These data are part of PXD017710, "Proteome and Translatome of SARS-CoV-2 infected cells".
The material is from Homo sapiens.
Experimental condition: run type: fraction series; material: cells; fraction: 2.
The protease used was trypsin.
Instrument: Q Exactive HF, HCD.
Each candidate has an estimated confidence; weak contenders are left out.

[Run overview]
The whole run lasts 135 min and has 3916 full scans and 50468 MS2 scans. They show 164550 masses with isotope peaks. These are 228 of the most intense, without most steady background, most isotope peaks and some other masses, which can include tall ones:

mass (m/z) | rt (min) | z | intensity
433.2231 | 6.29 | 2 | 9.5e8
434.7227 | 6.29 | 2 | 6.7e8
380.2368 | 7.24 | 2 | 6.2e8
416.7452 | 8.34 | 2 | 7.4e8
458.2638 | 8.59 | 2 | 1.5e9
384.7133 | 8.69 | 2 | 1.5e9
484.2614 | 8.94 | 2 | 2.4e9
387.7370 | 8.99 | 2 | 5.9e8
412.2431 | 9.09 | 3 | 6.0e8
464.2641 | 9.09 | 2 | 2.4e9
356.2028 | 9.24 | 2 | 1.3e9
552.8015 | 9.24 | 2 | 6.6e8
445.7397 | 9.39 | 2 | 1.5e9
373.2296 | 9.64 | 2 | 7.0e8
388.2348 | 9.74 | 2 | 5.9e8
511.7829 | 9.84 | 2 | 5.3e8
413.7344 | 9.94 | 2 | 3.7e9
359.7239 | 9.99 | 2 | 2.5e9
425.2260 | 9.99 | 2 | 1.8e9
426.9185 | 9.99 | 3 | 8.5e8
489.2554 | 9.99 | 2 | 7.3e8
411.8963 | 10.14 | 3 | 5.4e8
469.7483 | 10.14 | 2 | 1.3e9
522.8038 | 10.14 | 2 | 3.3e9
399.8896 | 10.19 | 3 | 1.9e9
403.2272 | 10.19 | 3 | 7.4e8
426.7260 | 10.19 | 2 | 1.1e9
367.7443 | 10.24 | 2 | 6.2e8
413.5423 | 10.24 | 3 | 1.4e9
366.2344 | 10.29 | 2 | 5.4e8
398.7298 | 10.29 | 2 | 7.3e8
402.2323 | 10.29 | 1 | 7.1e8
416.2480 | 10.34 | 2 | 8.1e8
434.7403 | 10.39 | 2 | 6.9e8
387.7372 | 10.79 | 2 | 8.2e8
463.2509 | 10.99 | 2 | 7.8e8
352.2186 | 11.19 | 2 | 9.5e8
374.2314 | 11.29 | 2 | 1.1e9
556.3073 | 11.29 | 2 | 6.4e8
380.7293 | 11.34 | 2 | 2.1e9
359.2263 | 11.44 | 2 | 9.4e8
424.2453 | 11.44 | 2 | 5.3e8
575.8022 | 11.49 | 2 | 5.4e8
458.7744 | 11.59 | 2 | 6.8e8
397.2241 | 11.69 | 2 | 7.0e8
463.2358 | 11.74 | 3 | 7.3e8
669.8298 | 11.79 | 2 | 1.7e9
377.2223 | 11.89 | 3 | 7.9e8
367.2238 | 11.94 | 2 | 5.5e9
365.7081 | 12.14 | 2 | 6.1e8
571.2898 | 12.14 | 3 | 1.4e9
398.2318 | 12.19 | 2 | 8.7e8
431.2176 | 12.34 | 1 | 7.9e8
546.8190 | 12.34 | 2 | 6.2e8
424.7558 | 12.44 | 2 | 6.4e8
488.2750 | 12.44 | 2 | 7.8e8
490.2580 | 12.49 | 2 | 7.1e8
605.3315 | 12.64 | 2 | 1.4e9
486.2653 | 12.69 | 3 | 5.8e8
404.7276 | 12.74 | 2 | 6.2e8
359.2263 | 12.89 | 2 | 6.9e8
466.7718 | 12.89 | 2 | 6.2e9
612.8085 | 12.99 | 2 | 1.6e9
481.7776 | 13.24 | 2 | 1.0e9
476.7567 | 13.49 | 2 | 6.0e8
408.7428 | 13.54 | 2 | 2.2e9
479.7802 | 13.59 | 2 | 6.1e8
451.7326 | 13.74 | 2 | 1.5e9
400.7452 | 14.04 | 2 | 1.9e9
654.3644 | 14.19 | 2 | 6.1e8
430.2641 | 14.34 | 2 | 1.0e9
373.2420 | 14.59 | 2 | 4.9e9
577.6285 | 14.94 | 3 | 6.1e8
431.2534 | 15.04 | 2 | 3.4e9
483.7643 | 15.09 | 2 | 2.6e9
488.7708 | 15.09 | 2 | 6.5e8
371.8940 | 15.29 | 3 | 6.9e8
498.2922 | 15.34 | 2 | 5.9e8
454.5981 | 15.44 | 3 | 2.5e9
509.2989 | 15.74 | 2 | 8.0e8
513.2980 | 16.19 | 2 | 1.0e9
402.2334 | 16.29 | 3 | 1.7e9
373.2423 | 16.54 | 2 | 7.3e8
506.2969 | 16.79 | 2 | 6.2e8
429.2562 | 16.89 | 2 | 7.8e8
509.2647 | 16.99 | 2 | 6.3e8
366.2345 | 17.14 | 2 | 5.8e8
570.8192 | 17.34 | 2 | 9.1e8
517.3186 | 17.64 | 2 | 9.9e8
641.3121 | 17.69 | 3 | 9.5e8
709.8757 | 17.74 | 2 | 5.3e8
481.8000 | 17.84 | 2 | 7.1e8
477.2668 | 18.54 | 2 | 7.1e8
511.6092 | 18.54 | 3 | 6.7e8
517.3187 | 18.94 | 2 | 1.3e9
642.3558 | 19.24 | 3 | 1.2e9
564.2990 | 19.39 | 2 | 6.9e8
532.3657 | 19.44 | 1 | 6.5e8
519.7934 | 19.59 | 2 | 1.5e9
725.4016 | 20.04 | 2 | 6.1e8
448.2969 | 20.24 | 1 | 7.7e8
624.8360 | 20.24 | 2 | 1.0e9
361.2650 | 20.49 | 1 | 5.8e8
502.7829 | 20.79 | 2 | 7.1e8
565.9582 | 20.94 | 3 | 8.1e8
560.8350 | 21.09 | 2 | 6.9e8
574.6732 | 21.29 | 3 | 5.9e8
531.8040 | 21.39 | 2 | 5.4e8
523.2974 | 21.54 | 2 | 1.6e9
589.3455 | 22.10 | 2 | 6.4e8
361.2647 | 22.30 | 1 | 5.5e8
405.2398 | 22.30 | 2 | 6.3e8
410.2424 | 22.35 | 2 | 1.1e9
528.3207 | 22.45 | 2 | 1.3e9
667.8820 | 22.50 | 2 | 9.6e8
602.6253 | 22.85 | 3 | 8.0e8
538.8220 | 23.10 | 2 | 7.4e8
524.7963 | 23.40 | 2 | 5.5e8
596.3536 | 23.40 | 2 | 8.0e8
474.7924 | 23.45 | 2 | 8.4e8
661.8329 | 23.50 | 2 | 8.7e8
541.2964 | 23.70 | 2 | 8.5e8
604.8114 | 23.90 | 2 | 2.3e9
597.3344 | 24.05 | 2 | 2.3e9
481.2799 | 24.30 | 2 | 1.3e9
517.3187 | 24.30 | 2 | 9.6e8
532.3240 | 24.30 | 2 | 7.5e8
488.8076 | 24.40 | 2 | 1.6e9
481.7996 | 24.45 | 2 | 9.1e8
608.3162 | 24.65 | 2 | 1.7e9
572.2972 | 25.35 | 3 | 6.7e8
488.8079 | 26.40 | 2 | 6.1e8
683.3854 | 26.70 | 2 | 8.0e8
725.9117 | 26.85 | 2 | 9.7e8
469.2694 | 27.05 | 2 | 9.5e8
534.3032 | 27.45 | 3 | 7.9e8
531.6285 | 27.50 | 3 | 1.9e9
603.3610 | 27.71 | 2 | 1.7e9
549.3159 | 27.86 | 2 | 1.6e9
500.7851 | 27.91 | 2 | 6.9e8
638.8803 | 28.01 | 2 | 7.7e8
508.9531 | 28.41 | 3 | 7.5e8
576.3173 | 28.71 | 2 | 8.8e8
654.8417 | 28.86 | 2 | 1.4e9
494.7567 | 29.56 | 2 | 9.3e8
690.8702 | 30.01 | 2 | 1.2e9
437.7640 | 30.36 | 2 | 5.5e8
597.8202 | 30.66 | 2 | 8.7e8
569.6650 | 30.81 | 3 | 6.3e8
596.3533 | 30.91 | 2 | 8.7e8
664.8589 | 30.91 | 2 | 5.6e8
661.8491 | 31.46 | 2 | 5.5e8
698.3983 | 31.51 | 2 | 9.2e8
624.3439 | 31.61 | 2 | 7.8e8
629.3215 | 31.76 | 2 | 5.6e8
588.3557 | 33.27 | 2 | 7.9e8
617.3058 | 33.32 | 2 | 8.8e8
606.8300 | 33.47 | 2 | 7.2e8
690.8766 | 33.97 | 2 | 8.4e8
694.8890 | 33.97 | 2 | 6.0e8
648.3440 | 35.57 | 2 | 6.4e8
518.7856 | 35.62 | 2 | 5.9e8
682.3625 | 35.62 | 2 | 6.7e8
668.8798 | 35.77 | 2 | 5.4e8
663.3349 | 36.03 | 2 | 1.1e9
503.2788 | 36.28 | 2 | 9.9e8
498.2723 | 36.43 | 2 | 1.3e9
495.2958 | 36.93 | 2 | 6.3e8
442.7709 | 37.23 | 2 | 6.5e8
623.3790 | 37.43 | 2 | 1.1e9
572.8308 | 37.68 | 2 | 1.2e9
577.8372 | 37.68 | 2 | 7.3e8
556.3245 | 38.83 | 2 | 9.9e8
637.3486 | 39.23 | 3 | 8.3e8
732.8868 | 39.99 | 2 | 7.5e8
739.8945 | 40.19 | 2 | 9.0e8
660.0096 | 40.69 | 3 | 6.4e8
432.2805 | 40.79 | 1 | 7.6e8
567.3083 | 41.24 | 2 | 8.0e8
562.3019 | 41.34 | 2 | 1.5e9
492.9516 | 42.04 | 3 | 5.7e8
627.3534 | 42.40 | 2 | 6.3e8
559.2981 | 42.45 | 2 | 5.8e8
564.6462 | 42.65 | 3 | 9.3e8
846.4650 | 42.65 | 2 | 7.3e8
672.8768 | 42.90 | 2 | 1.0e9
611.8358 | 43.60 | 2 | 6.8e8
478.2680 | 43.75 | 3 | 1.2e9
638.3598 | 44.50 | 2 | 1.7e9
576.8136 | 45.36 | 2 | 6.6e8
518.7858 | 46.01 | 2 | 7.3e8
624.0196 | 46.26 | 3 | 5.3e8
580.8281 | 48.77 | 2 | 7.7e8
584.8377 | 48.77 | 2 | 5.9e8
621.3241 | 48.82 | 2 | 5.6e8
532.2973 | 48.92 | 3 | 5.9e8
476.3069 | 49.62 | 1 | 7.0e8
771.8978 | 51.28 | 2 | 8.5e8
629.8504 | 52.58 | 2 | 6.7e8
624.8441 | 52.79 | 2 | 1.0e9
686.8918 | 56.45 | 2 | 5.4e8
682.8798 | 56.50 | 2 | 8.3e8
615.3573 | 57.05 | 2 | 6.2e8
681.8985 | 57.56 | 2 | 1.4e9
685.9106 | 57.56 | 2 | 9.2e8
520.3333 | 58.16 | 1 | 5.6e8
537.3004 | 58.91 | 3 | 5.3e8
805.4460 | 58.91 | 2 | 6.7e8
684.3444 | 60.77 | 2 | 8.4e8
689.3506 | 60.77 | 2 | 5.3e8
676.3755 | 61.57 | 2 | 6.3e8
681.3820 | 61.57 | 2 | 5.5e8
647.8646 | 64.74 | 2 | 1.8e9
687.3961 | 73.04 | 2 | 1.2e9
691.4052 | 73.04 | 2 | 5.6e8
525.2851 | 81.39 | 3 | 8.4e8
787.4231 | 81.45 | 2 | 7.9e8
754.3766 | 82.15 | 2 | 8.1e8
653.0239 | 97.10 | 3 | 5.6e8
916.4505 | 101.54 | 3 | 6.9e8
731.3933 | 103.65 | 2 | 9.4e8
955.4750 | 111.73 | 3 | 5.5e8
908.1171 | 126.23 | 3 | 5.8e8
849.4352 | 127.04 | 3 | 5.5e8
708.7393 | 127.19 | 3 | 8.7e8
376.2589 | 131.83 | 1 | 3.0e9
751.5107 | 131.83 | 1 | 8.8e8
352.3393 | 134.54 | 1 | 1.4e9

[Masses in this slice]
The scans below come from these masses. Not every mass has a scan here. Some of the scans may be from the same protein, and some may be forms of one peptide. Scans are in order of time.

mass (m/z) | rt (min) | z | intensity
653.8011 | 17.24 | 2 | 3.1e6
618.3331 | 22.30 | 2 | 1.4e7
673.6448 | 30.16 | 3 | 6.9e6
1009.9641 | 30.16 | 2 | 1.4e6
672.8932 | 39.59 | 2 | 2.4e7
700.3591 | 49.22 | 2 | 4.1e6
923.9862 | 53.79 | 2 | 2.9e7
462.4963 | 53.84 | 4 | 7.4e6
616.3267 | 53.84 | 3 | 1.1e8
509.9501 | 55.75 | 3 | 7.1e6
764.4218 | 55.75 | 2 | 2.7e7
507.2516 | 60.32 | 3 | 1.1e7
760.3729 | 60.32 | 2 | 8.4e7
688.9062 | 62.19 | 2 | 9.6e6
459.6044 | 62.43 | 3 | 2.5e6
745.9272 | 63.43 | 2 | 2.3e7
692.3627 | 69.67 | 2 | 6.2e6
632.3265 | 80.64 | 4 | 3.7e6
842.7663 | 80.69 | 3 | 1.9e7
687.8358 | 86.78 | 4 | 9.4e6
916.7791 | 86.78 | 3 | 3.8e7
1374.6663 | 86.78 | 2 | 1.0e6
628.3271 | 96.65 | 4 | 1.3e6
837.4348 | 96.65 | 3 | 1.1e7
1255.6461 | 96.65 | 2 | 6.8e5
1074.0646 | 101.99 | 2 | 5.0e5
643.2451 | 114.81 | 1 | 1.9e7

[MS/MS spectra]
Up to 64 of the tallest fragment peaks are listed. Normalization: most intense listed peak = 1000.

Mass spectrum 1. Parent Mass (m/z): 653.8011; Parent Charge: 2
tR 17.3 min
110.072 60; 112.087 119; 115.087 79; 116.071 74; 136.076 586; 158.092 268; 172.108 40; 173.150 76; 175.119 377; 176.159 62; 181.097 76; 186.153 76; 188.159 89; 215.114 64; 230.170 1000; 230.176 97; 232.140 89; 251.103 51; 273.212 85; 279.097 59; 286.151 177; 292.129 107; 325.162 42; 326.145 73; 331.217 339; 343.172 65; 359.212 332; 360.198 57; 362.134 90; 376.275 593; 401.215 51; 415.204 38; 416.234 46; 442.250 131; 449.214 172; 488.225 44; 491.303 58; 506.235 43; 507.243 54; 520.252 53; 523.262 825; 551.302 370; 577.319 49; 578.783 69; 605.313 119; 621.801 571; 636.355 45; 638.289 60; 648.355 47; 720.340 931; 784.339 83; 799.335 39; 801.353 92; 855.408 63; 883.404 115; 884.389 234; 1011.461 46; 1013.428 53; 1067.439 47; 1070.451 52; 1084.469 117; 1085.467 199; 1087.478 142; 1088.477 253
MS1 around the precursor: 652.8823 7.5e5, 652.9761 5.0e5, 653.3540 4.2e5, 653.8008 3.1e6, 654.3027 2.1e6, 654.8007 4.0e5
Putative IDs: {"[TMT6plex]-EM[Oxidation]YDYQGR": "high"}
Source protein: Pre-mRNA-processing factor 17 (CDC40, O60508)
What each peak is:
m/z 175.119: y1
m/z 232.140: y2
m/z 360.198: y3
m/z 523.262: y4
m/z 638.289: y5
m/z 801.353: y6
m/z 359.212: b1
m/z 784.339: b4
m/z 158.092: y1-NH3
m/z 215.114: y2-NH3
m/z 343.172: y3-NH3
m/z 506.235: y4-NH3
m/z 884.389: y7-CH4SO
m/z 442.250: b2-CH4SO
m/z 605.313: b3-CH4SO
m/z 720.340: b4-CH4SO
m/z 883.404: b5-CH4SO
m/z 1011.461: b6-CH4SO
m/z 331.217: a1
m/z 621.801: precursor-CH4SO(2+)
m/z 112.087: R-NH3 immonium
m/z 136.076: Y immonium
m/z 230.170: intact tag

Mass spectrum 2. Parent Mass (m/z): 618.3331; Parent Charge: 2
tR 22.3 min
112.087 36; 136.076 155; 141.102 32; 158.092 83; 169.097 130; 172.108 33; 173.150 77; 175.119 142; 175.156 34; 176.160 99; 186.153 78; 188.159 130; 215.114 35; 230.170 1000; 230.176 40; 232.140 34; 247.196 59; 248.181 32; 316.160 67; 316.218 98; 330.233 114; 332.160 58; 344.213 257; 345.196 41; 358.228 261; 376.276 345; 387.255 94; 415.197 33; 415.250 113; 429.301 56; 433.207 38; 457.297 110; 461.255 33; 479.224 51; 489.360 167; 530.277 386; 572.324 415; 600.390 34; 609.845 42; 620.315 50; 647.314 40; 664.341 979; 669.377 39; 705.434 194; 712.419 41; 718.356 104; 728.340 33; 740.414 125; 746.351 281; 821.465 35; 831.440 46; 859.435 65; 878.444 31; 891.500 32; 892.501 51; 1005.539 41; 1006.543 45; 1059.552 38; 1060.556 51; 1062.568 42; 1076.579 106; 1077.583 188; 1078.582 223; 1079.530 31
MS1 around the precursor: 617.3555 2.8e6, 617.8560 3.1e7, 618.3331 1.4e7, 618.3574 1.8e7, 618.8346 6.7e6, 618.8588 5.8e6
Putative IDs: {"[TMT6plex]-QVDPAYTGR": "high"}
Source protein: Epidermal growth factor receptor substrate 15-like 1 (EPS15L1, Q9UBC2)
What each peak is:
m/z 175.119: y1
m/z 232.140: y2
m/z 664.341: y6
m/z 878.444: y8
m/z 358.228: b1
m/z 457.297: b2
m/z 572.324: b3
m/z 669.377: b4
m/z 740.414: b5
m/z 158.092: y1-NH3
m/z 215.114: y2-NH3
m/z 316.160: y3-NH3
m/z 479.224: y4-NH3
m/z 647.314: y6-NH3
m/z 330.233: a1
m/z 429.301: a2
m/z 712.419: a5
m/z 332.160: int. PAY
m/z 433.207: int. PAYT
m/z 112.087: R-NH3 immonium
m/z 136.076: Y immonium
m/z 230.170: intact tag

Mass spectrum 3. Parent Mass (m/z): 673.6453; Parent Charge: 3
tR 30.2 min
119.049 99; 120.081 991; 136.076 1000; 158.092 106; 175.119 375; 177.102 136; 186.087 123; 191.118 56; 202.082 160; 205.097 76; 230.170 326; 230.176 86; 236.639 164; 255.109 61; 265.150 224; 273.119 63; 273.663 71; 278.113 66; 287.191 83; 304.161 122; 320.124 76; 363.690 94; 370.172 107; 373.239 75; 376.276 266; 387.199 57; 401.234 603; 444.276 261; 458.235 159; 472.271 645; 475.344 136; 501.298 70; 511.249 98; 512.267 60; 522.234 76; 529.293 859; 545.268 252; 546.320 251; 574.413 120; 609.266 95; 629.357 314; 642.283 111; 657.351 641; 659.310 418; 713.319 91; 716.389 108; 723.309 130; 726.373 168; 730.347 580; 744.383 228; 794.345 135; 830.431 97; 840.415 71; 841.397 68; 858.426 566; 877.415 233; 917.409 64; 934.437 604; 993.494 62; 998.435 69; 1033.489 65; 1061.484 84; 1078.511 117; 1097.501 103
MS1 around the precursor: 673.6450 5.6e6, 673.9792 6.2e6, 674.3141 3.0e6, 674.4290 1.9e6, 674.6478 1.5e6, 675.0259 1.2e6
Putative IDs: {"[TMT6plex]-GNAGQSNYGFANSAM[Oxidation]ER": "high"}
Source protein: Fatty acid synthase (FASN, P49327)
What each peak is:
m/z 175.119: y1
m/z 304.161: y2
m/z 522.234: y4
m/z 609.266: y5
m/z 723.309: y6
m/z 794.345: y7
m/z 998.435: y9
m/z 287.191: b1
m/z 401.234: b2
m/z 472.271: b3
m/z 529.293: b4
m/z 657.351: b5
m/z 744.383: b6
m/z 858.426: b7
m/z 1078.511: b9
m/z 158.092: y1-NH3
m/z 387.199: y3-CH4SO
m/z 458.235: y4-CH4SO
m/z 545.268: y5-CH4SO
m/z 659.310: y6-CH4SO
m/z 730.347: y7-CH4SO
m/z 877.415: y8-CH4SO
m/z 934.437: y9-CH4SO
m/z 1097.501: y10-CH4SO
m/z 512.267: b4-NH3
m/z 726.373: b6-H2O
m/z 840.415: b7-H2O
m/z 841.397: b7-NH3
m/z 1061.484: b9-NH3
m/z 373.239: a2
m/z 444.276: a3
m/z 501.298: a4
m/z 629.357: a5
m/z 716.389: a6
m/z 830.431: a7
m/z 177.102: int. GF-CO
m/z 186.087: int. NA
m/z 202.082: int. SN
m/z 205.097: int. GF
m/z 255.109: int. GQS-H2O
m/z 273.119: int. GQS
m/z 278.113: int. NY
m/z 120.081: F immonium
m/z 136.076: Y immonium
m/z 230.170: intact tag

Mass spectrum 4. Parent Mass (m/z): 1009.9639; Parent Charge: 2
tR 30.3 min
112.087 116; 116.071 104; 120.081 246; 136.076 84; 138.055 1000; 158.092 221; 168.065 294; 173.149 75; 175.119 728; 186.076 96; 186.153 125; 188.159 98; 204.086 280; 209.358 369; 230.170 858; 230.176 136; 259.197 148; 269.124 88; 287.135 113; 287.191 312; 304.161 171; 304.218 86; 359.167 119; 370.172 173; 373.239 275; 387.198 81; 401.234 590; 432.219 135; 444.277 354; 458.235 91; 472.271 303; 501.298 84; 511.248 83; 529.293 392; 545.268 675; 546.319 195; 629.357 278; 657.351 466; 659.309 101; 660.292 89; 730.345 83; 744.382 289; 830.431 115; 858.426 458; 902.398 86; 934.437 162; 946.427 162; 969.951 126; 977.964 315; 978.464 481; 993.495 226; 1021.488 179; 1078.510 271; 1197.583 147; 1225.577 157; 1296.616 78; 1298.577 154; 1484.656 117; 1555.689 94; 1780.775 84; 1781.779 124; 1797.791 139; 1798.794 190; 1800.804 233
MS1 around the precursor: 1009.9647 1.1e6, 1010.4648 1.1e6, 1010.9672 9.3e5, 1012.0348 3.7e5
The same neutral mass as scan 3, at another charge and at about the same time. Recurring here: that scan's b3, b4, b5, b6, b7, b9, y1 and y2.
Putative IDs: {"[TMT6plex]-GNAGQSNYGFANSAM[Oxidation]ER": "high"}
Source protein: Fatty acid synthase (FASN, P49327)
What each peak is:
m/z 175.119: y1
m/z 304.161: y2
m/z 287.191: b1
m/z 401.234: b2
m/z 472.271: b3
m/z 529.293: b4
m/z 657.351: b5
m/z 744.382: b6
m/z 858.426: b7
m/z 1021.488: b8
m/z 1078.510: b9
m/z 1225.577: b10
m/z 1296.616: b11
m/z 158.092: y1-NH3
m/z 287.135: y2-NH3
m/z 387.198: y3-CH4SO
m/z 458.235: y4-CH4SO
m/z 545.268: y5-CH4SO
m/z 659.309: y6-CH4SO
m/z 730.345: y7-CH4SO
m/z 934.437: y9-CH4SO
m/z 1298.577: y12-CH4SO
m/z 259.197: a1
m/z 373.239: a2
m/z 444.277: a3
m/z 501.298: a4
m/z 629.357: a5
m/z 830.431: a7
m/z 993.495: a8
m/z 1197.583: a10
m/z 977.964: precursor-CH4SO(2+)
m/z 112.087: R-NH3 immonium
m/z 120.081: F immonium
m/z 136.076: Y immonium
m/z 230.170: intact tag
m/z 978.464: precursor-CH4SO(2+) 13C

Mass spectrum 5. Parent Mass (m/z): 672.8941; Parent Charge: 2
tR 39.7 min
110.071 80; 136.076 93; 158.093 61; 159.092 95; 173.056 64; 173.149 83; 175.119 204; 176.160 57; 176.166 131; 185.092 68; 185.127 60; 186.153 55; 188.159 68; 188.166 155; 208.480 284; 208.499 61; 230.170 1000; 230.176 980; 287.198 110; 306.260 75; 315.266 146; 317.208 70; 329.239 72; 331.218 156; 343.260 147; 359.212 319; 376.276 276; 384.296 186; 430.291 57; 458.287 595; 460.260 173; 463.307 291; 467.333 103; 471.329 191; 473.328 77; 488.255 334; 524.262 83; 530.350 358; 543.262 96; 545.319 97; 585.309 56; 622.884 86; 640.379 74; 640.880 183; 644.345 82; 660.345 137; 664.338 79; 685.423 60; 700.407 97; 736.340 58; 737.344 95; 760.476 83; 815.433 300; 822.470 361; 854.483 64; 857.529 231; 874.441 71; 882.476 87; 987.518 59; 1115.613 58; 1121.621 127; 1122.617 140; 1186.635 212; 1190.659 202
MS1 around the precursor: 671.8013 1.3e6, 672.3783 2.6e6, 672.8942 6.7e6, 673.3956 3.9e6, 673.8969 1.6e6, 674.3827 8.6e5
Putative IDs: {"[TMT6plex]-EEPSPISK[TMT6plex]": "low"}
Source protein: Myocardin-related transcription factor B (MRTFB, Q9ULH7), if the peptide is right
What each peak is:
m/z 376.276: y1
m/z 463.307: y2
m/z 760.476: y5
m/z 857.529: y6
m/z 359.212: b1
m/z 488.255: b2
m/z 585.309: b3
m/z 882.476: b6
m/z 331.218: a1
m/z 460.260: a2
m/z 854.483: a6
m/z 230.170: intact tag

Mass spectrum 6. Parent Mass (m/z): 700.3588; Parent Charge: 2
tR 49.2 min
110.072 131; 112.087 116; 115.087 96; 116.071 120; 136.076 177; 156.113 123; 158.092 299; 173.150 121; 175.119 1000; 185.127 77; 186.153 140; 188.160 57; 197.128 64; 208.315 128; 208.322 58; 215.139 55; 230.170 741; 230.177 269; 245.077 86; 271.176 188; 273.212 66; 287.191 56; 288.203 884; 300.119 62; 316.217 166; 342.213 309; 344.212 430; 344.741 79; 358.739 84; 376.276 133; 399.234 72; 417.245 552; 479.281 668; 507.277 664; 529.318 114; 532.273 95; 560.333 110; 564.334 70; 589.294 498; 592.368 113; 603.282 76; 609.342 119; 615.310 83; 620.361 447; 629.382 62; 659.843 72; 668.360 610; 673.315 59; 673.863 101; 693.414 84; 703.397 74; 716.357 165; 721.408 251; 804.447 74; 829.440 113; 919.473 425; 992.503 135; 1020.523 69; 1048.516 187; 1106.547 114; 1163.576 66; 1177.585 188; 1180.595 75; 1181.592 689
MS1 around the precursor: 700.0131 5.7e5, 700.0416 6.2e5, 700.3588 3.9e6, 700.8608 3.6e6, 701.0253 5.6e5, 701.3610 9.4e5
Putative IDs: {"[TMT6plex]-NYITM[Oxidation]DELR": "high"}
Source protein: Alpha-actinin-1 (ACTN1, P12814)
What each peak is:
m/z 175.119: y1
m/z 288.203: y2
m/z 417.245: y3
m/z 532.273: y4
m/z 344.212: b1
m/z 507.277: b2
m/z 620.361: b3
m/z 721.408: b4
m/z 158.092: y1-NH3
m/z 271.176: y2-NH3
m/z 399.234: y3-H2O
m/z 615.310: y5-CH4SO
m/z 716.357: y6-CH4SO
m/z 829.440: y7-CH4SO
m/z 992.503: y8-CH4SO
m/z 703.397: b4-H2O
m/z 804.447: b5-CH4SO
m/z 919.473: b6-CH4SO
m/z 1048.516: b7-CH4SO
m/z 316.217: a1
m/z 479.281: a2
m/z 592.368: a3
m/z 693.414: a4
m/z 668.360: precursor-CH4SO(2+)
m/z 197.128: int. IT-H2O
m/z 215.139: int. IT
m/z 245.077: int. DE
m/z 112.087: R-NH3 immonium
m/z 136.076: Y immonium
m/z 230.170: intact tag

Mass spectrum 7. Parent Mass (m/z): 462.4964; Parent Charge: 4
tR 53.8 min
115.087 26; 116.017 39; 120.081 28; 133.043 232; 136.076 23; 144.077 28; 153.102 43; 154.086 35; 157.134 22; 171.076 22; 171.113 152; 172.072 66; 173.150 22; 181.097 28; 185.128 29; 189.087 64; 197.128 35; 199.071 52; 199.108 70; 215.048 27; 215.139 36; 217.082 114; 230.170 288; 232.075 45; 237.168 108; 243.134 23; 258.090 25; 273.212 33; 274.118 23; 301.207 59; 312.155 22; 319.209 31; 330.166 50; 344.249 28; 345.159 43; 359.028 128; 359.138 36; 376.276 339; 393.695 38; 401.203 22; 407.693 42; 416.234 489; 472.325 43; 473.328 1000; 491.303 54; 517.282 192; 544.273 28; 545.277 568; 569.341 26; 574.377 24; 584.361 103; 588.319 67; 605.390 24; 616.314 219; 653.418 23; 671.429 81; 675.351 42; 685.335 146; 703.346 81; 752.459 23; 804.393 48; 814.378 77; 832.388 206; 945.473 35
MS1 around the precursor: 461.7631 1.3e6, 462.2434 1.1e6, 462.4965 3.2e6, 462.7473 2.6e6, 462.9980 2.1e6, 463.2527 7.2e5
Putative IDs: {"[TMT6plex]-ADEASELAC[Carbamidomethyl]PTPK[TMT6plex]": "high"}
Source protein: Fatty acid synthase (FASN, P49327)
What each peak is:
m/z 376.276: y1
m/z 473.328: y2
m/z 237.168: y2(2+)
m/z 574.377: y3
m/z 671.429: y4
m/z 301.207: b1
m/z 416.234: b2
m/z 545.277: b3
m/z 616.314: b4
m/z 703.346: b5
m/z 832.388: b6
m/z 945.473: b7
m/z 653.418: y4-H2O
m/z 685.335: b5-H2O
m/z 814.378: b6-H2O
m/z 273.212: a1
m/z 517.282: a3
m/z 588.319: a4
m/z 675.351: a5
m/z 804.393: a6
m/z 157.134: int. LA-CO
m/z 171.113: int. PT-CO
m/z 181.097: int. PT-H2O
m/z 185.128: int. LA
m/z 189.087: int. SE-CO
m/z 199.071: int. SE-H2O
m/z 199.108: int. PT
m/z 215.139: int. EL-CO
m/z 217.082: int. SE
m/z 232.075: int. AC[Carbamidomethyl]
m/z 243.134: int. EL
m/z 258.090: int. C[Carbamidomethyl]P
m/z 312.155: int. SEL-H2O
m/z 330.166: int. SEL
m/z 345.159: int. LAC[Carbamidomethyl]
m/z 359.138: int. C[Carbamidomethyl]PT
m/z 401.203: int. ASEL
m/z 133.043: C(cam) immonium
m/z 230.170: intact tag

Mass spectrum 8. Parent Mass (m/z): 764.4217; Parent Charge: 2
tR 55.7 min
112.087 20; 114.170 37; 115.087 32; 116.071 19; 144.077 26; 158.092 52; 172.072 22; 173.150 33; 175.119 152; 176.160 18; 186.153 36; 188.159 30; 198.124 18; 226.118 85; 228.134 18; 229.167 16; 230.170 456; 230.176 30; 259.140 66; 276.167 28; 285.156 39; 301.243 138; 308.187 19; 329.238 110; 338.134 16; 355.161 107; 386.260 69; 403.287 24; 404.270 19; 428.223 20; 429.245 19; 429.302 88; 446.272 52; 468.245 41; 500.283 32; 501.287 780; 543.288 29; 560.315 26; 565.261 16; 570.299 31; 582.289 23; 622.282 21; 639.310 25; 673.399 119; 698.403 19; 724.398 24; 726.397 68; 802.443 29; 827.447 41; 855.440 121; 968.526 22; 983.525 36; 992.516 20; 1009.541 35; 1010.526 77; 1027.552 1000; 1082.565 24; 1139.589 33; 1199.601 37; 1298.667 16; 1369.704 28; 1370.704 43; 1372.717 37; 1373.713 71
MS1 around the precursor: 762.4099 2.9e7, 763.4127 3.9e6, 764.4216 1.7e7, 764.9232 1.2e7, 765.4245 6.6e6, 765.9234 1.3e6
Putative IDs: {"[TMT6plex]-VGDPQELNGITR": "high"}
Source protein: Fatty acid synthase (FASN, P49327)
What each peak is:
m/z 175.119: y1
m/z 276.167: y2
m/z 446.272: y4
m/z 560.315: y5
m/z 673.399: y6
m/z 802.443: y7
m/z 1027.552: y9
m/z 1199.601: y11
m/z 329.238: b1
m/z 386.260: b2
m/z 501.287: b3
m/z 726.397: b5
m/z 855.440: b6
m/z 968.526: b7
m/z 1082.565: b8
m/z 1139.589: b9
m/z 158.092: y1-NH3
m/z 259.140: y2-NH3
m/z 429.245: y4-NH3
m/z 543.288: y5-NH3
m/z 1009.541: y9-H2O
m/z 1010.526: y9-NH3
m/z 301.243: a1
m/z 698.403: a5
m/z 827.447: a6
m/z 144.077: int. NG-CO
m/z 172.072: int. NG
m/z 198.124: int. PQ-CO
m/z 226.118: int. PQ
m/z 228.134: int. LN
m/z 285.156: int. LNG
m/z 355.161: int. PQE
m/z 468.245: int. PQEL
m/z 582.289: int. PQELN
m/z 639.310: int. PQELNG
m/z 112.087: R-NH3 immonium
m/z 230.170: intact tag

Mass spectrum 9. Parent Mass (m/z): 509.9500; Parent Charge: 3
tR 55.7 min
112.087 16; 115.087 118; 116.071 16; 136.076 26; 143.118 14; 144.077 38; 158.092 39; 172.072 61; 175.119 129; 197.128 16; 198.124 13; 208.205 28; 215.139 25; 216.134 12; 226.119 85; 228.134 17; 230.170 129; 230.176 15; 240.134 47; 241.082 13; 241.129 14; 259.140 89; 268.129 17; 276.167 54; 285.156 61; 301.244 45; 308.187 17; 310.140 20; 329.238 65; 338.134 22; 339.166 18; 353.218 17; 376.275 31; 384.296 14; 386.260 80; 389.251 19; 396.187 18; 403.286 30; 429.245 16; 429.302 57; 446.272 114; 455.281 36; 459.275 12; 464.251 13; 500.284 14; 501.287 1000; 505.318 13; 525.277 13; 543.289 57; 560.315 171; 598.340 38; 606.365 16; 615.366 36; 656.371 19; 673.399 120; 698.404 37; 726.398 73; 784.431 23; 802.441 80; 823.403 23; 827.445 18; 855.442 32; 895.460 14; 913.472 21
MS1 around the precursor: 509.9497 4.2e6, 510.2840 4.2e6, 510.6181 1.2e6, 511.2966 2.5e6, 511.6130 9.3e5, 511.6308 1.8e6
The same neutral mass as scan 8, at another charge and at about the same time. Shared peaks include that scan's b5, b6, y1, y2, y4, y5, y6 and y7.
Putative IDs: {"[TMT6plex]-VGDPQELNGITR": "high"}
Source protein: Fatty acid synthase (FASN, P49327)
What each peak is:
m/z 175.119: y1
m/z 276.167: y2
m/z 389.251: y3
m/z 446.272: y4
m/z 560.315: y5
m/z 673.399: y6
m/z 802.441: y7
m/z 329.238: b1
m/z 386.260: b2
m/z 501.287: b3
m/z 598.340: b4
m/z 726.398: b5
m/z 855.442: b6
m/z 158.092: y1-NH3
m/z 259.140: y2-NH3
m/z 429.245: y4-NH3
m/z 543.289: y5-NH3
m/z 656.371: y6-NH3
m/z 784.431: y7-H2O
m/z 913.472: y8-NH3
m/z 301.244: a1
m/z 698.404: a5
m/z 827.445: a6
m/z 144.077: int. NG-CO
m/z 172.072: int. NG
m/z 197.128: int. IT-H2O
m/z 198.124: int. PQ-CO
m/z 215.139: int. IT
m/z 226.119: int. PQ
m/z 228.134: int. LN
m/z 285.156: int. LNG
m/z 112.087: R-NH3 immonium
m/z 230.170: intact tag

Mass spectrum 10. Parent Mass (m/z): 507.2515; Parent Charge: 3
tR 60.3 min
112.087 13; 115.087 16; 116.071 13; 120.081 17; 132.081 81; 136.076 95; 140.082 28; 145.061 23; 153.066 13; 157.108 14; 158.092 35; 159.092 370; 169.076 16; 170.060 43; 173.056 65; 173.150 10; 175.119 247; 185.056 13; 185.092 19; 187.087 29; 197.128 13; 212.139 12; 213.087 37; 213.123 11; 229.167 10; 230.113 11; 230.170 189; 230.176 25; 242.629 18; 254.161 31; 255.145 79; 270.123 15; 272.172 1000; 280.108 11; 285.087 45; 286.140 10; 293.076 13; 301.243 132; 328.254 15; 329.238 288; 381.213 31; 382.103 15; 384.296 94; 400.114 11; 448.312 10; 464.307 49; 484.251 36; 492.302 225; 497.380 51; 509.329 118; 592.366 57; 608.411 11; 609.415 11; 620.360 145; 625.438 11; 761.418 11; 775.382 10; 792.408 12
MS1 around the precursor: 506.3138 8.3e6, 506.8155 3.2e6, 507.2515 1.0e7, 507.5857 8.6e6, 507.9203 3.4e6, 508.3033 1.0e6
Putative IDs: {"[TMT6plex]-VYQWDDPDPR": "high"}
Source protein: Fatty acid synthase (FASN, P49327)
What each peak is:
m/z 175.119: y1
m/z 272.172: y2
m/z 484.251: y4
m/z 242.629: y4(2+)
m/z 329.238: b1
m/z 492.302: b2
m/z 620.360: b3
m/z 157.108: y1-H2O
m/z 158.092: y1-NH3
m/z 254.161: y2-H2O
m/z 255.145: y2-NH3
m/z 301.243: a1
m/z 464.307: a2
m/z 592.366: a3
m/z 185.092: int. DP-CO
m/z 213.087: int. DP
m/z 112.087: R-NH3 immonium
m/z 136.076: Y immonium
m/z 159.092: W immonium
m/z 230.170: intact tag

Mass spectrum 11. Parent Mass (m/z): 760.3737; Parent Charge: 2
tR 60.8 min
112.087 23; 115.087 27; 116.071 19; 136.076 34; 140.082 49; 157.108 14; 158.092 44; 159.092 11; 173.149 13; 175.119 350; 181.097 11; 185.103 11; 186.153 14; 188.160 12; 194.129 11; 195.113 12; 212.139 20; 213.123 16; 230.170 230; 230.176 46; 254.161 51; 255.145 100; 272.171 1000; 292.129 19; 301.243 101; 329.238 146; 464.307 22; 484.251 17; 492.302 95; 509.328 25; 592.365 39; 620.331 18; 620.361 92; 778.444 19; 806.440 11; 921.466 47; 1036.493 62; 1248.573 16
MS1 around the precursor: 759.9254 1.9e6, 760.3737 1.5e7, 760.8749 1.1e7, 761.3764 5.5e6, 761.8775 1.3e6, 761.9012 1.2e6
Same neutral mass as scan 10, at another charge. Recurring here: scan 10's b1, b2, b3, y1, y2 and y4.
Putative IDs: {"[TMT6plex]-VYQWDDPDPR": "high"}
Source protein: Fatty acid synthase (FASN, P49327)
What each peak is:
m/z 175.119: y1
m/z 272.171: y2
m/z 484.251: y4
m/z 329.238: b1
m/z 492.302: b2
m/z 620.361: b3
m/z 806.440: b4
m/z 921.466: b5
m/z 1036.493: b6
m/z 1248.573: b8
m/z 157.108: y1-H2O
m/z 158.092: y1-NH3
m/z 254.161: y2-H2O
m/z 255.145: y2-NH3
m/z 301.243: a1
m/z 464.307: a2
m/z 592.365: a3
m/z 778.444: a4
m/z 292.129: int. YQ
m/z 112.087: R-NH3 immonium
m/z 136.076: Y immonium
m/z 159.092: W immonium
m/z 230.170: intact tag

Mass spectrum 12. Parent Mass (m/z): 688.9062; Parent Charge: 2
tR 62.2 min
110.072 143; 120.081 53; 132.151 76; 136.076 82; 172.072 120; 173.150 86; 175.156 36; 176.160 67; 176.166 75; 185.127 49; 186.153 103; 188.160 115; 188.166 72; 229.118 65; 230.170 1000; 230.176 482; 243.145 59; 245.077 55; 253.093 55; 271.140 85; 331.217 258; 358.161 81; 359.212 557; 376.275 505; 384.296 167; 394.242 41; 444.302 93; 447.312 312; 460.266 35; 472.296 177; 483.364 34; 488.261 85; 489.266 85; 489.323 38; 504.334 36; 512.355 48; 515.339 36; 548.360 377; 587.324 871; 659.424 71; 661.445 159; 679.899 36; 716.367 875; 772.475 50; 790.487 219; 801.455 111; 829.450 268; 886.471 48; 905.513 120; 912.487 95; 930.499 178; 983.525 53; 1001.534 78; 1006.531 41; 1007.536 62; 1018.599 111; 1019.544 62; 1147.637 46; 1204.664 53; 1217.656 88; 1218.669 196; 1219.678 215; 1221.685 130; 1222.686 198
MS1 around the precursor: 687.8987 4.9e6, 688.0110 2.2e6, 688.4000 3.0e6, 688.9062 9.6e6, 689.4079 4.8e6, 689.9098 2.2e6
Putative IDs: {"[TMT6plex]-ELDEITAK[TMT6plex]": "high"}
Source protein: Pre-mRNA-processing factor 17 (CDC40, O60508)
What each peak is:
m/z 376.275: y1
m/z 447.312: y2
m/z 548.360: y3
m/z 661.445: y4
m/z 790.487: y5
m/z 905.513: y6
m/z 1018.599: y7
m/z 359.212: b1
m/z 472.296: b2
m/z 587.324: b3
m/z 716.367: b4
m/z 829.450: b5
m/z 930.499: b6
m/z 1001.534: b7
m/z 772.475: y5-H2O
m/z 912.487: b6-H2O
m/z 983.525: b7-H2O
m/z 331.217: a1
m/z 444.302: a2
m/z 801.455: a5
m/z 679.899: precursor-H2O(2+)
m/z 229.118: int. LD
m/z 245.077: int. DE
m/z 358.161: int. LDE
m/z 230.170: intact tag

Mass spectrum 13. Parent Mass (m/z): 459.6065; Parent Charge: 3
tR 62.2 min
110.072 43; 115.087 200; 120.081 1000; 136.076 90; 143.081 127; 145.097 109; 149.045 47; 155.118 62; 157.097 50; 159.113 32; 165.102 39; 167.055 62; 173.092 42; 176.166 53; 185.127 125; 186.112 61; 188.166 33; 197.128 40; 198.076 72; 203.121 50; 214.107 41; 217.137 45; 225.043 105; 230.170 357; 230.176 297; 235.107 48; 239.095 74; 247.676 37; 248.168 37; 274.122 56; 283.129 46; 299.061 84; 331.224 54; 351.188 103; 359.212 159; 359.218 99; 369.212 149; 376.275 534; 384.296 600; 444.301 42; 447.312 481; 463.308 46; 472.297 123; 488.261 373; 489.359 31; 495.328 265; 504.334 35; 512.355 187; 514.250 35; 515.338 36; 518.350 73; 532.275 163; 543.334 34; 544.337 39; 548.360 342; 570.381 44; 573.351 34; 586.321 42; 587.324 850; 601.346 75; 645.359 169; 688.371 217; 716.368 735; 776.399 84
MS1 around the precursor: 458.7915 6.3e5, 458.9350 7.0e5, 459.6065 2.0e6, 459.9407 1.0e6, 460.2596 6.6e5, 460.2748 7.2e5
The same neutral mass as scan 12, in a different charge state and at about the same time. Recurring here: that scan's b1, b2, b3, b4, y1, y2 and y3.
Putative IDs: {"[TMT6plex]-ELDEITAK[TMT6plex]": "high"}
Source protein: Pre-mRNA-processing factor 17 (CDC40, O60508)
What each peak is:
m/z 376.275: y1
m/z 447.312: y2
m/z 548.360: y3
m/z 331.224: y4(2+)
m/z 359.212: b1
m/z 472.297: b2
m/z 587.324: b3
m/z 716.368: b4
m/z 444.301: a2
m/z 688.371: a4
m/z 230.170: intact tag

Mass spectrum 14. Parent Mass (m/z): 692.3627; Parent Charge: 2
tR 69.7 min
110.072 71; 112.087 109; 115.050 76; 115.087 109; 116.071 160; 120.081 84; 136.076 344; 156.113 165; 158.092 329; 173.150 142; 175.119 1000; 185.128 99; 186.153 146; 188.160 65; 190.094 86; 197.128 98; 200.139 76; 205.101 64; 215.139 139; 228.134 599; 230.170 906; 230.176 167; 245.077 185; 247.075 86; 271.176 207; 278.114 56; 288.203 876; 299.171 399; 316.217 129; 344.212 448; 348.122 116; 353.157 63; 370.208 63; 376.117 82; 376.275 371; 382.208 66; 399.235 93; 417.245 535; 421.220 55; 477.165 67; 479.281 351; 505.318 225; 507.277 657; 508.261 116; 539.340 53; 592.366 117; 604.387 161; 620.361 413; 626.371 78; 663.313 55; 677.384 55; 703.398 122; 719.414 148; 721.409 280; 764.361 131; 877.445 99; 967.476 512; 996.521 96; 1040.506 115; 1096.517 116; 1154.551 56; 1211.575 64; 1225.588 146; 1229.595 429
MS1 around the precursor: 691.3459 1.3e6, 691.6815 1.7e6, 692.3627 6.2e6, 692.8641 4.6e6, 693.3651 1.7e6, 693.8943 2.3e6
Compared with scan 6, this peptide measures about 15.99 Da lighter. The peaks in common include that scan's b1, b2, b3, b4, y1, y2 and y3.
Putative IDs: {"[TMT6plex]-NYITMDELR": "high"}
Source protein: Alpha-actinin-1 (ACTN1, P12814)
What each peak is:
m/z 175.119: y1
m/z 288.203: y2
m/z 417.245: y3
m/z 663.313: y5
m/z 764.361: y6
m/z 877.445: y7
m/z 1040.506: y8
m/z 344.212: b1
m/z 507.277: b2
m/z 620.361: b3
m/z 721.409: b4
m/z 967.476: b6
m/z 1096.517: b7
m/z 158.092: y1-NH3
m/z 271.176: y2-NH3
m/z 399.235: y3-H2O
m/z 703.398: b4-H2O
m/z 316.217: a1
m/z 479.281: a2
m/z 592.366: a3
m/z 197.128: int. IT-H2O
m/z 215.139: int. IT
m/z 245.077: int. DE
m/z 247.075: int. MD
m/z 348.122: int. TMD
m/z 376.117: int. MDE
m/z 477.165: int. TMDE
m/z 112.087: R-NH3 immonium
m/z 136.076: Y immonium
m/z 230.170: intact tag

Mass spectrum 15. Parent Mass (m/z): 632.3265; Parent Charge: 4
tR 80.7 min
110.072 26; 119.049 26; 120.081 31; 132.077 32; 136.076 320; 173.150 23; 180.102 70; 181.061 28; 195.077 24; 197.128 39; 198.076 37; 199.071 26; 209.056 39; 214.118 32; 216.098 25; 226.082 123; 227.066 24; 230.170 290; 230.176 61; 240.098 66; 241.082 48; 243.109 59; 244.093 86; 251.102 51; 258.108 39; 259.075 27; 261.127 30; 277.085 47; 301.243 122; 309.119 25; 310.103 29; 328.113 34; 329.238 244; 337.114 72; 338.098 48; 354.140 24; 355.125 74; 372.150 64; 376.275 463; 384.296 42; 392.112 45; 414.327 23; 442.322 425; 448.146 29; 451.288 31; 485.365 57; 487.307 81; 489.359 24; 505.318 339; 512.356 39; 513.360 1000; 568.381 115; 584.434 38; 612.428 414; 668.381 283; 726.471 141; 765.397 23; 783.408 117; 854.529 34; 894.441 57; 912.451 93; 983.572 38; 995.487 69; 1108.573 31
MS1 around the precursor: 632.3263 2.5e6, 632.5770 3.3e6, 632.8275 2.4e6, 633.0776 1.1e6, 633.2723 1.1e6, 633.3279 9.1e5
Putative IDs: {"[TMT6plex]-VLAVNQENEQLM[Oxidation]EDYEK[TMT6plex]": "high"}
Source protein: Alpha-actinin-1 (ACTN1, P12814)
What each peak is:
m/z 376.275: y1
m/z 505.318: y2
m/z 668.381: y3
m/z 783.408: y4
m/z 912.451: y5
m/z 329.238: b1
m/z 442.322: b2
m/z 513.360: b3
m/z 612.428: b4
m/z 726.471: b5
m/z 854.529: b6
m/z 983.572: b7
m/z 487.307: y2-H2O
m/z 765.397: y4-H2O
m/z 894.441: y5-H2O
m/z 995.487: y6-CH4SO
m/z 1108.573: y7-CH4SO
m/z 301.243: a1
m/z 414.327: a2
m/z 485.365: a3
m/z 584.434: a4
m/z 214.118: int. VN
m/z 216.098: int. EN-CO
m/z 226.082: int. EN-H2O
m/z 240.098: int. QE-H2O
m/z 243.109: int. NQ
m/z 244.093: int. EN
m/z 258.108: int. QE
m/z 259.075: int. M[Oxidation]E-H2O
m/z 261.127: int. LM[Oxidation]
m/z 277.085: int. M[Oxidation]E
m/z 354.140: int. NQE-H2O
m/z 372.150: int. NQE
m/z 392.112: int. M[Oxidation]ED
m/z 136.076: Y immonium
m/z 230.170: intact tag

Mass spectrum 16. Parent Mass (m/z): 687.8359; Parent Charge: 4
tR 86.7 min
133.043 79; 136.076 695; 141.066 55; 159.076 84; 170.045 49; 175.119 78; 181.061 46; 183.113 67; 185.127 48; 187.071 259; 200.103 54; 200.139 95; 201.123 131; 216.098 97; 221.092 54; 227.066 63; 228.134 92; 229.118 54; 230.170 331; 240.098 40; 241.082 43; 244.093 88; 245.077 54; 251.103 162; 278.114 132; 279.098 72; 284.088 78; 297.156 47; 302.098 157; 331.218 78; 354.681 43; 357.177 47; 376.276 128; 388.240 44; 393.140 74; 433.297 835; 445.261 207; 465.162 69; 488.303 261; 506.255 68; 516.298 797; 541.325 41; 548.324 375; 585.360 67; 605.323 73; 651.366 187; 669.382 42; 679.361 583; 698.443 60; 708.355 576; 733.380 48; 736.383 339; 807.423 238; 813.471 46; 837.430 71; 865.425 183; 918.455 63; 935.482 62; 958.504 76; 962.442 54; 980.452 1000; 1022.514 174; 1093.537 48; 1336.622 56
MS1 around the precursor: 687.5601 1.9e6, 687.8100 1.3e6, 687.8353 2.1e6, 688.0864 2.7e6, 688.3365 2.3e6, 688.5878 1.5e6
Putative IDs: {"[TMT6plex]-TGGAYGEDLGADYNLSQVC[Carbamidomethyl]DGK[TMT6plex]": "high"}
Source protein: Fatty acid synthase (FASN, P49327)
What each peak is:
m/z 376.276: y1
m/z 433.297: y2
m/z 548.324: y3
m/z 708.355: y4
m/z 354.681: y4(2+)
m/z 807.423: y5
m/z 935.482: y6
m/z 1022.514: y7
m/z 331.218: b1
m/z 388.240: b2
m/z 445.261: b3
m/z 516.298: b4
m/z 679.361: b5
m/z 736.383: b6
m/z 865.425: b7
m/z 980.452: b8
m/z 1093.537: b9
m/z 1336.622: b12
m/z 918.455: y6-NH3
m/z 962.442: b8-H2O
m/z 488.303: a4
m/z 651.366: a5
m/z 837.430: a7
m/z 159.076: int. GE-CO
m/z 183.113: int. LS-H2O
m/z 187.071: int. GE
m/z 200.139: int. NL-CO
m/z 201.123: int. LS
m/z 216.098: int. SQ
m/z 221.092: int. YG
m/z 227.066: int. ED-H2O
m/z 228.134: int. NL
m/z 229.118: int. DL
m/z 244.093: int. GAD
m/z 245.077: int. ED
m/z 251.103: int. DY-CO
m/z 278.114: int. YN
m/z 279.098: int. DY
m/z 284.088: int. GED-H2O
m/z 302.098: int. GED
m/z 357.177: int. DLGA
m/z 393.140: int. DYN
m/z 465.162: int. YGED
m/z 133.043: C(cam) immonium
m/z 136.076: Y immonium
m/z 230.170: intact tag

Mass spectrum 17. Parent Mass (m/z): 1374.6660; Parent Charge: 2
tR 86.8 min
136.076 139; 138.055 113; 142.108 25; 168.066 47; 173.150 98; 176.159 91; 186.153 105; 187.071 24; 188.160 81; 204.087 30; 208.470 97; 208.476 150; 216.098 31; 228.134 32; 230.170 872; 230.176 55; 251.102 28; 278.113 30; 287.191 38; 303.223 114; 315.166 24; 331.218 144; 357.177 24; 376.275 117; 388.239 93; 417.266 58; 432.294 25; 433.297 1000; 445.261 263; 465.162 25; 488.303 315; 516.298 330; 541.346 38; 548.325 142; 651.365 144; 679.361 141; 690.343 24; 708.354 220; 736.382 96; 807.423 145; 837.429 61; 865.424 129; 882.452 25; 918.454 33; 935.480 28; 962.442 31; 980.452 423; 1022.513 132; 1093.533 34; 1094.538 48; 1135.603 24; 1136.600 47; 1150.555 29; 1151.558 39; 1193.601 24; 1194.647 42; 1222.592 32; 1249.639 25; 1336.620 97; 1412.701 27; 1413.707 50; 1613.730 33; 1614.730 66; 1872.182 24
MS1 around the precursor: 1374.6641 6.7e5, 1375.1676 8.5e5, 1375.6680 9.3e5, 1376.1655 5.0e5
The same neutral mass as scan 16, in a different charge state and at about the same time. Recurring here: that scan's b12, y1, y2, y3, y4, y5, y6 and y7.
Putative IDs: {"[TMT6plex]-TGGAYGEDLGADYNLSQVC[Carbamidomethyl]DGK[TMT6plex]": "high"}
Source protein: Fatty acid synthase (FASN, P49327)
What each peak is:
m/z 376.275: y1
m/z 433.297: y2
m/z 548.325: y3
m/z 708.354: y4
m/z 807.423: y5
m/z 935.480: y6
m/z 1022.513: y7
m/z 1135.603: y8
m/z 1249.639: y9
m/z 1412.701: y10
m/z 331.218: b1
m/z 388.239: b2
m/z 445.261: b3
m/z 516.298: b4
m/z 679.361: b5
m/z 736.382: b6
m/z 865.424: b7
m/z 980.452: b8
m/z 1093.533: b9
m/z 1150.555: b10
m/z 1336.620: b12
m/z 1613.730: b14
m/z 690.343: y4-H2O
m/z 918.454: y6-NH3
m/z 962.442: b8-H2O
m/z 303.223: a1
m/z 417.266: a3
m/z 488.303: a4
m/z 651.365: a5
m/z 837.429: a7
m/z 187.071: int. GE
m/z 216.098: int. SQ
m/z 228.134: int. NL
m/z 278.113: int. YN
m/z 315.166: int. NLS
m/z 357.177: int. DLGA
m/z 465.162: int. YGED
m/z 136.076: Y immonium
m/z 230.170: intact tag
m/z 1151.558: b10 13C

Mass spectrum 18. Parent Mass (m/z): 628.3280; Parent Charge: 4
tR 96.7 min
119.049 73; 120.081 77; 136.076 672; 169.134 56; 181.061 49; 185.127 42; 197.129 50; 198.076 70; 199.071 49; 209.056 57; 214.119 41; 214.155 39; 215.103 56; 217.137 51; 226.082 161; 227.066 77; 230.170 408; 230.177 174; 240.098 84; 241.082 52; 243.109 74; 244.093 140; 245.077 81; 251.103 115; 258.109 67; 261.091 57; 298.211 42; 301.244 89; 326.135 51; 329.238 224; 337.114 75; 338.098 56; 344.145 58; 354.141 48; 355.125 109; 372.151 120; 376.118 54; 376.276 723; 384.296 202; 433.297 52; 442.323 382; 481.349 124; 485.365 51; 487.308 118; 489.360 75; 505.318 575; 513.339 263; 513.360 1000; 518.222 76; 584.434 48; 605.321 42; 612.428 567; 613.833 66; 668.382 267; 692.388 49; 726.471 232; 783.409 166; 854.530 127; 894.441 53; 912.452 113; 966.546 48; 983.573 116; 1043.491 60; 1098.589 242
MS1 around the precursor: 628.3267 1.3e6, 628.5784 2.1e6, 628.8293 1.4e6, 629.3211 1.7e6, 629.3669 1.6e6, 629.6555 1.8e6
Relative to scan 15, this peptide measures about 15.99 Da lighter. Recurring here: scan 15's b5, b6, b7, y1, y2, y3, y4 and y5.
Putative IDs: {"[TMT6plex]-VLAVNQENEQLMEDYEK[TMT6plex]": "high"}
Source protein: Alpha-actinin-1 (ACTN1, P12814)
What each peak is:
m/z 376.276: y1
m/z 505.318: y2
m/z 668.382: y3
m/z 783.409: y4
m/z 912.452: y5
m/z 1043.491: y6
m/z 329.238: b1
m/z 442.323: b2
m/z 513.360: b3
m/z 612.428: b4
m/z 726.471: b5
m/z 854.530: b6
m/z 983.573: b7
m/z 487.308: y2-H2O
m/z 894.441: y5-H2O
m/z 966.546: b7-NH3
m/z 301.244: a1
m/z 485.365: a3
m/z 584.434: a4
m/z 185.127: int. LA
m/z 214.119: int. VN
m/z 226.082: int. EN-H2O
m/z 227.066: int. ED-H2O
m/z 240.098: int. QE-H2O
m/z 243.109: int. NQ
m/z 244.093: int. EN
m/z 245.077: int. ED
m/z 258.109: int. QE
m/z 261.091: int. ME
m/z 354.141: int. NQE-H2O
m/z 372.151: int. NQE
m/z 376.118: int. MED
m/z 136.076: Y immonium
m/z 230.170: intact tag

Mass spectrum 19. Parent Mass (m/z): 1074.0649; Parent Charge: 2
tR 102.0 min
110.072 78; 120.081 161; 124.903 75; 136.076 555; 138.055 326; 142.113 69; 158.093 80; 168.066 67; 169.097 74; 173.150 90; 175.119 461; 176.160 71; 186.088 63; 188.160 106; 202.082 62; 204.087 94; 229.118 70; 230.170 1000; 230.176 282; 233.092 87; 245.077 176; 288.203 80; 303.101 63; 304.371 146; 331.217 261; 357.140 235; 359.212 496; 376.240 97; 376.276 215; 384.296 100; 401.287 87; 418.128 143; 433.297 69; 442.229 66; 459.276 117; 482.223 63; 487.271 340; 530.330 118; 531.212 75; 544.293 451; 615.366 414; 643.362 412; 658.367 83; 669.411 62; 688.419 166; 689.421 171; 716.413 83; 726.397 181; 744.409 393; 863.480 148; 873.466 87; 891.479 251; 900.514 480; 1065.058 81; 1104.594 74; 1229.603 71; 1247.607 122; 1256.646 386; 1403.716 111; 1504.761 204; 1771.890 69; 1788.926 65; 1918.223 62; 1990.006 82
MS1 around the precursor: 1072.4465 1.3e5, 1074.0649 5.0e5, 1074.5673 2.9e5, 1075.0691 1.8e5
Putative IDs: {"[TMT6plex]-EQGVTFPSGDIQEQ[Deamidated]LIR": "fairly high"}
Source protein: Fatty acid synthase (FASN, P49327)
What each peak is:
m/z 175.119: y1
m/z 288.203: y2
m/z 401.287: y3
m/z 530.330: y4
m/z 900.514: y7
m/z 1256.646: y11
m/z 1403.716: y12
m/z 1504.761: y13
m/z 1788.926: y16
m/z 359.212: b1
m/z 487.271: b2
m/z 544.293: b3
m/z 643.362: b4
m/z 744.409: b5
m/z 891.479: b6
m/z 1247.607: b10
m/z 158.093: y1-NH3
m/z 1771.890: y16-NH3
m/z 726.397: b5-H2O
m/z 873.466: b6-H2O
m/z 1229.603: b10-H2O
m/z 331.217: a1
m/z 459.276: a2
m/z 615.366: a4
m/z 716.413: a5
m/z 863.480: a6
m/z 1065.058: precursor-H2O(2+)
m/z 186.088: int. QG
m/z 229.118: int. DI
m/z 357.140: int. PSGD
m/z 120.081: F immonium
m/z 230.170: intact tag

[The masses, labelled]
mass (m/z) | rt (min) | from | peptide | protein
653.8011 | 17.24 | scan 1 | [TMT6plex]-EM[Oxidation]YDYQGR | CDC40
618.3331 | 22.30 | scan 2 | [TMT6plex]-QVDPAYTGR | EPS15L1
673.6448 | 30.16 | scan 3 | [TMT6plex]-GNAGQSNYGFANSAM[Oxidation]ER | FASN
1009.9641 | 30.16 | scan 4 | [TMT6plex]-GNAGQSNYGFANSAM[Oxidation]ER | FASN
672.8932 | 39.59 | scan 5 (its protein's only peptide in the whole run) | [TMT6plex]-EEPSPISK[TMT6plex] (uncertain) | MRTFB, if the peptide is right (rests on one peptide)
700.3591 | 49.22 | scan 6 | [TMT6plex]-NYITM[Oxidation]DELR | ACTN1
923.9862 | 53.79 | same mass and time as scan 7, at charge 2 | [TMT6plex]-ADEASELAC[Carbamidomethyl]PTPK[TMT6plex] | FASN
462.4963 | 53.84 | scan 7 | [TMT6plex]-ADEASELAC[Carbamidomethyl]PTPK[TMT6plex] | FASN
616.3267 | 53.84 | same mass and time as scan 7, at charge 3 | [TMT6plex]-ADEASELAC[Carbamidomethyl]PTPK[TMT6plex] | FASN
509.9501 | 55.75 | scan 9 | [TMT6plex]-VGDPQELNGITR | FASN
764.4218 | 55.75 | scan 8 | [TMT6plex]-VGDPQELNGITR | FASN
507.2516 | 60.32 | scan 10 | [TMT6plex]-VYQWDDPDPR | FASN
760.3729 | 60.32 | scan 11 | [TMT6plex]-VYQWDDPDPR | FASN
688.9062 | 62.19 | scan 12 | [TMT6plex]-ELDEITAK[TMT6plex] | CDC40
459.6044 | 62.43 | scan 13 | [TMT6plex]-ELDEITAK[TMT6plex] | CDC40
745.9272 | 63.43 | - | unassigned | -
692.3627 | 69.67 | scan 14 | [TMT6plex]-NYITMDELR | ACTN1
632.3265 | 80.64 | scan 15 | [TMT6plex]-VLAVNQENEQLM[Oxidation]EDYEK[TMT6plex] | ACTN1
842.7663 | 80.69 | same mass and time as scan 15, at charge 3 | [TMT6plex]-VLAVNQENEQLM[Oxidation]EDYEK[TMT6plex] | ACTN1
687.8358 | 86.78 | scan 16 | [TMT6plex]-TGGAYGEDLGADYNLSQVC[Carbamidomethyl]DGK[TMT6plex] | FASN
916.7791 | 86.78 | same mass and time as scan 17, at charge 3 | [TMT6plex]-TGGAYGEDLGADYNLSQVC[Carbamidomethyl]DGK[TMT6plex] | FASN
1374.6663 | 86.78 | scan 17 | [TMT6plex]-TGGAYGEDLGADYNLSQVC[Carbamidomethyl]DGK[TMT6plex] | FASN
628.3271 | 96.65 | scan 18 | [TMT6plex]-VLAVNQENEQLMEDYEK[TMT6plex] | ACTN1
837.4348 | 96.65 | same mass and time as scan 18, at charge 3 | [TMT6plex]-VLAVNQENEQLMEDYEK[TMT6plex] | ACTN1
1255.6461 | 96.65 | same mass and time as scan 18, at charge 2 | [TMT6plex]-VLAVNQENEQLMEDYEK[TMT6plex] | ACTN1
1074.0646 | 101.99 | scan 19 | [TMT6plex]-EQGVTFPSGDIQEQ[Deamidated]LIR | FASN
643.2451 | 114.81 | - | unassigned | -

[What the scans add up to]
- Scans 1, 12 and 13: 2 peptides of Pre-mRNA-processing factor 17 (CDC40, O60508). These scans cover residues 215-222 and 245-252 of its 579 residues.
- Scans 3, 4, 7, 8, 9, 10, 11, 16, 17 and 19: 6 peptides of Fatty acid synthase (FASN, P49327). These scans cover residues 258-274, 299-310, 958-967, 2027-2043, 2194-2206 and 2450-2471 of its 2511 residues.
- Scans 6, 14, 15 and 18: 2 peptides of Alpha-actinin-1 (ACTN1, P12814). These scans cover residues 265-281 and 841-849 of its 892 residues.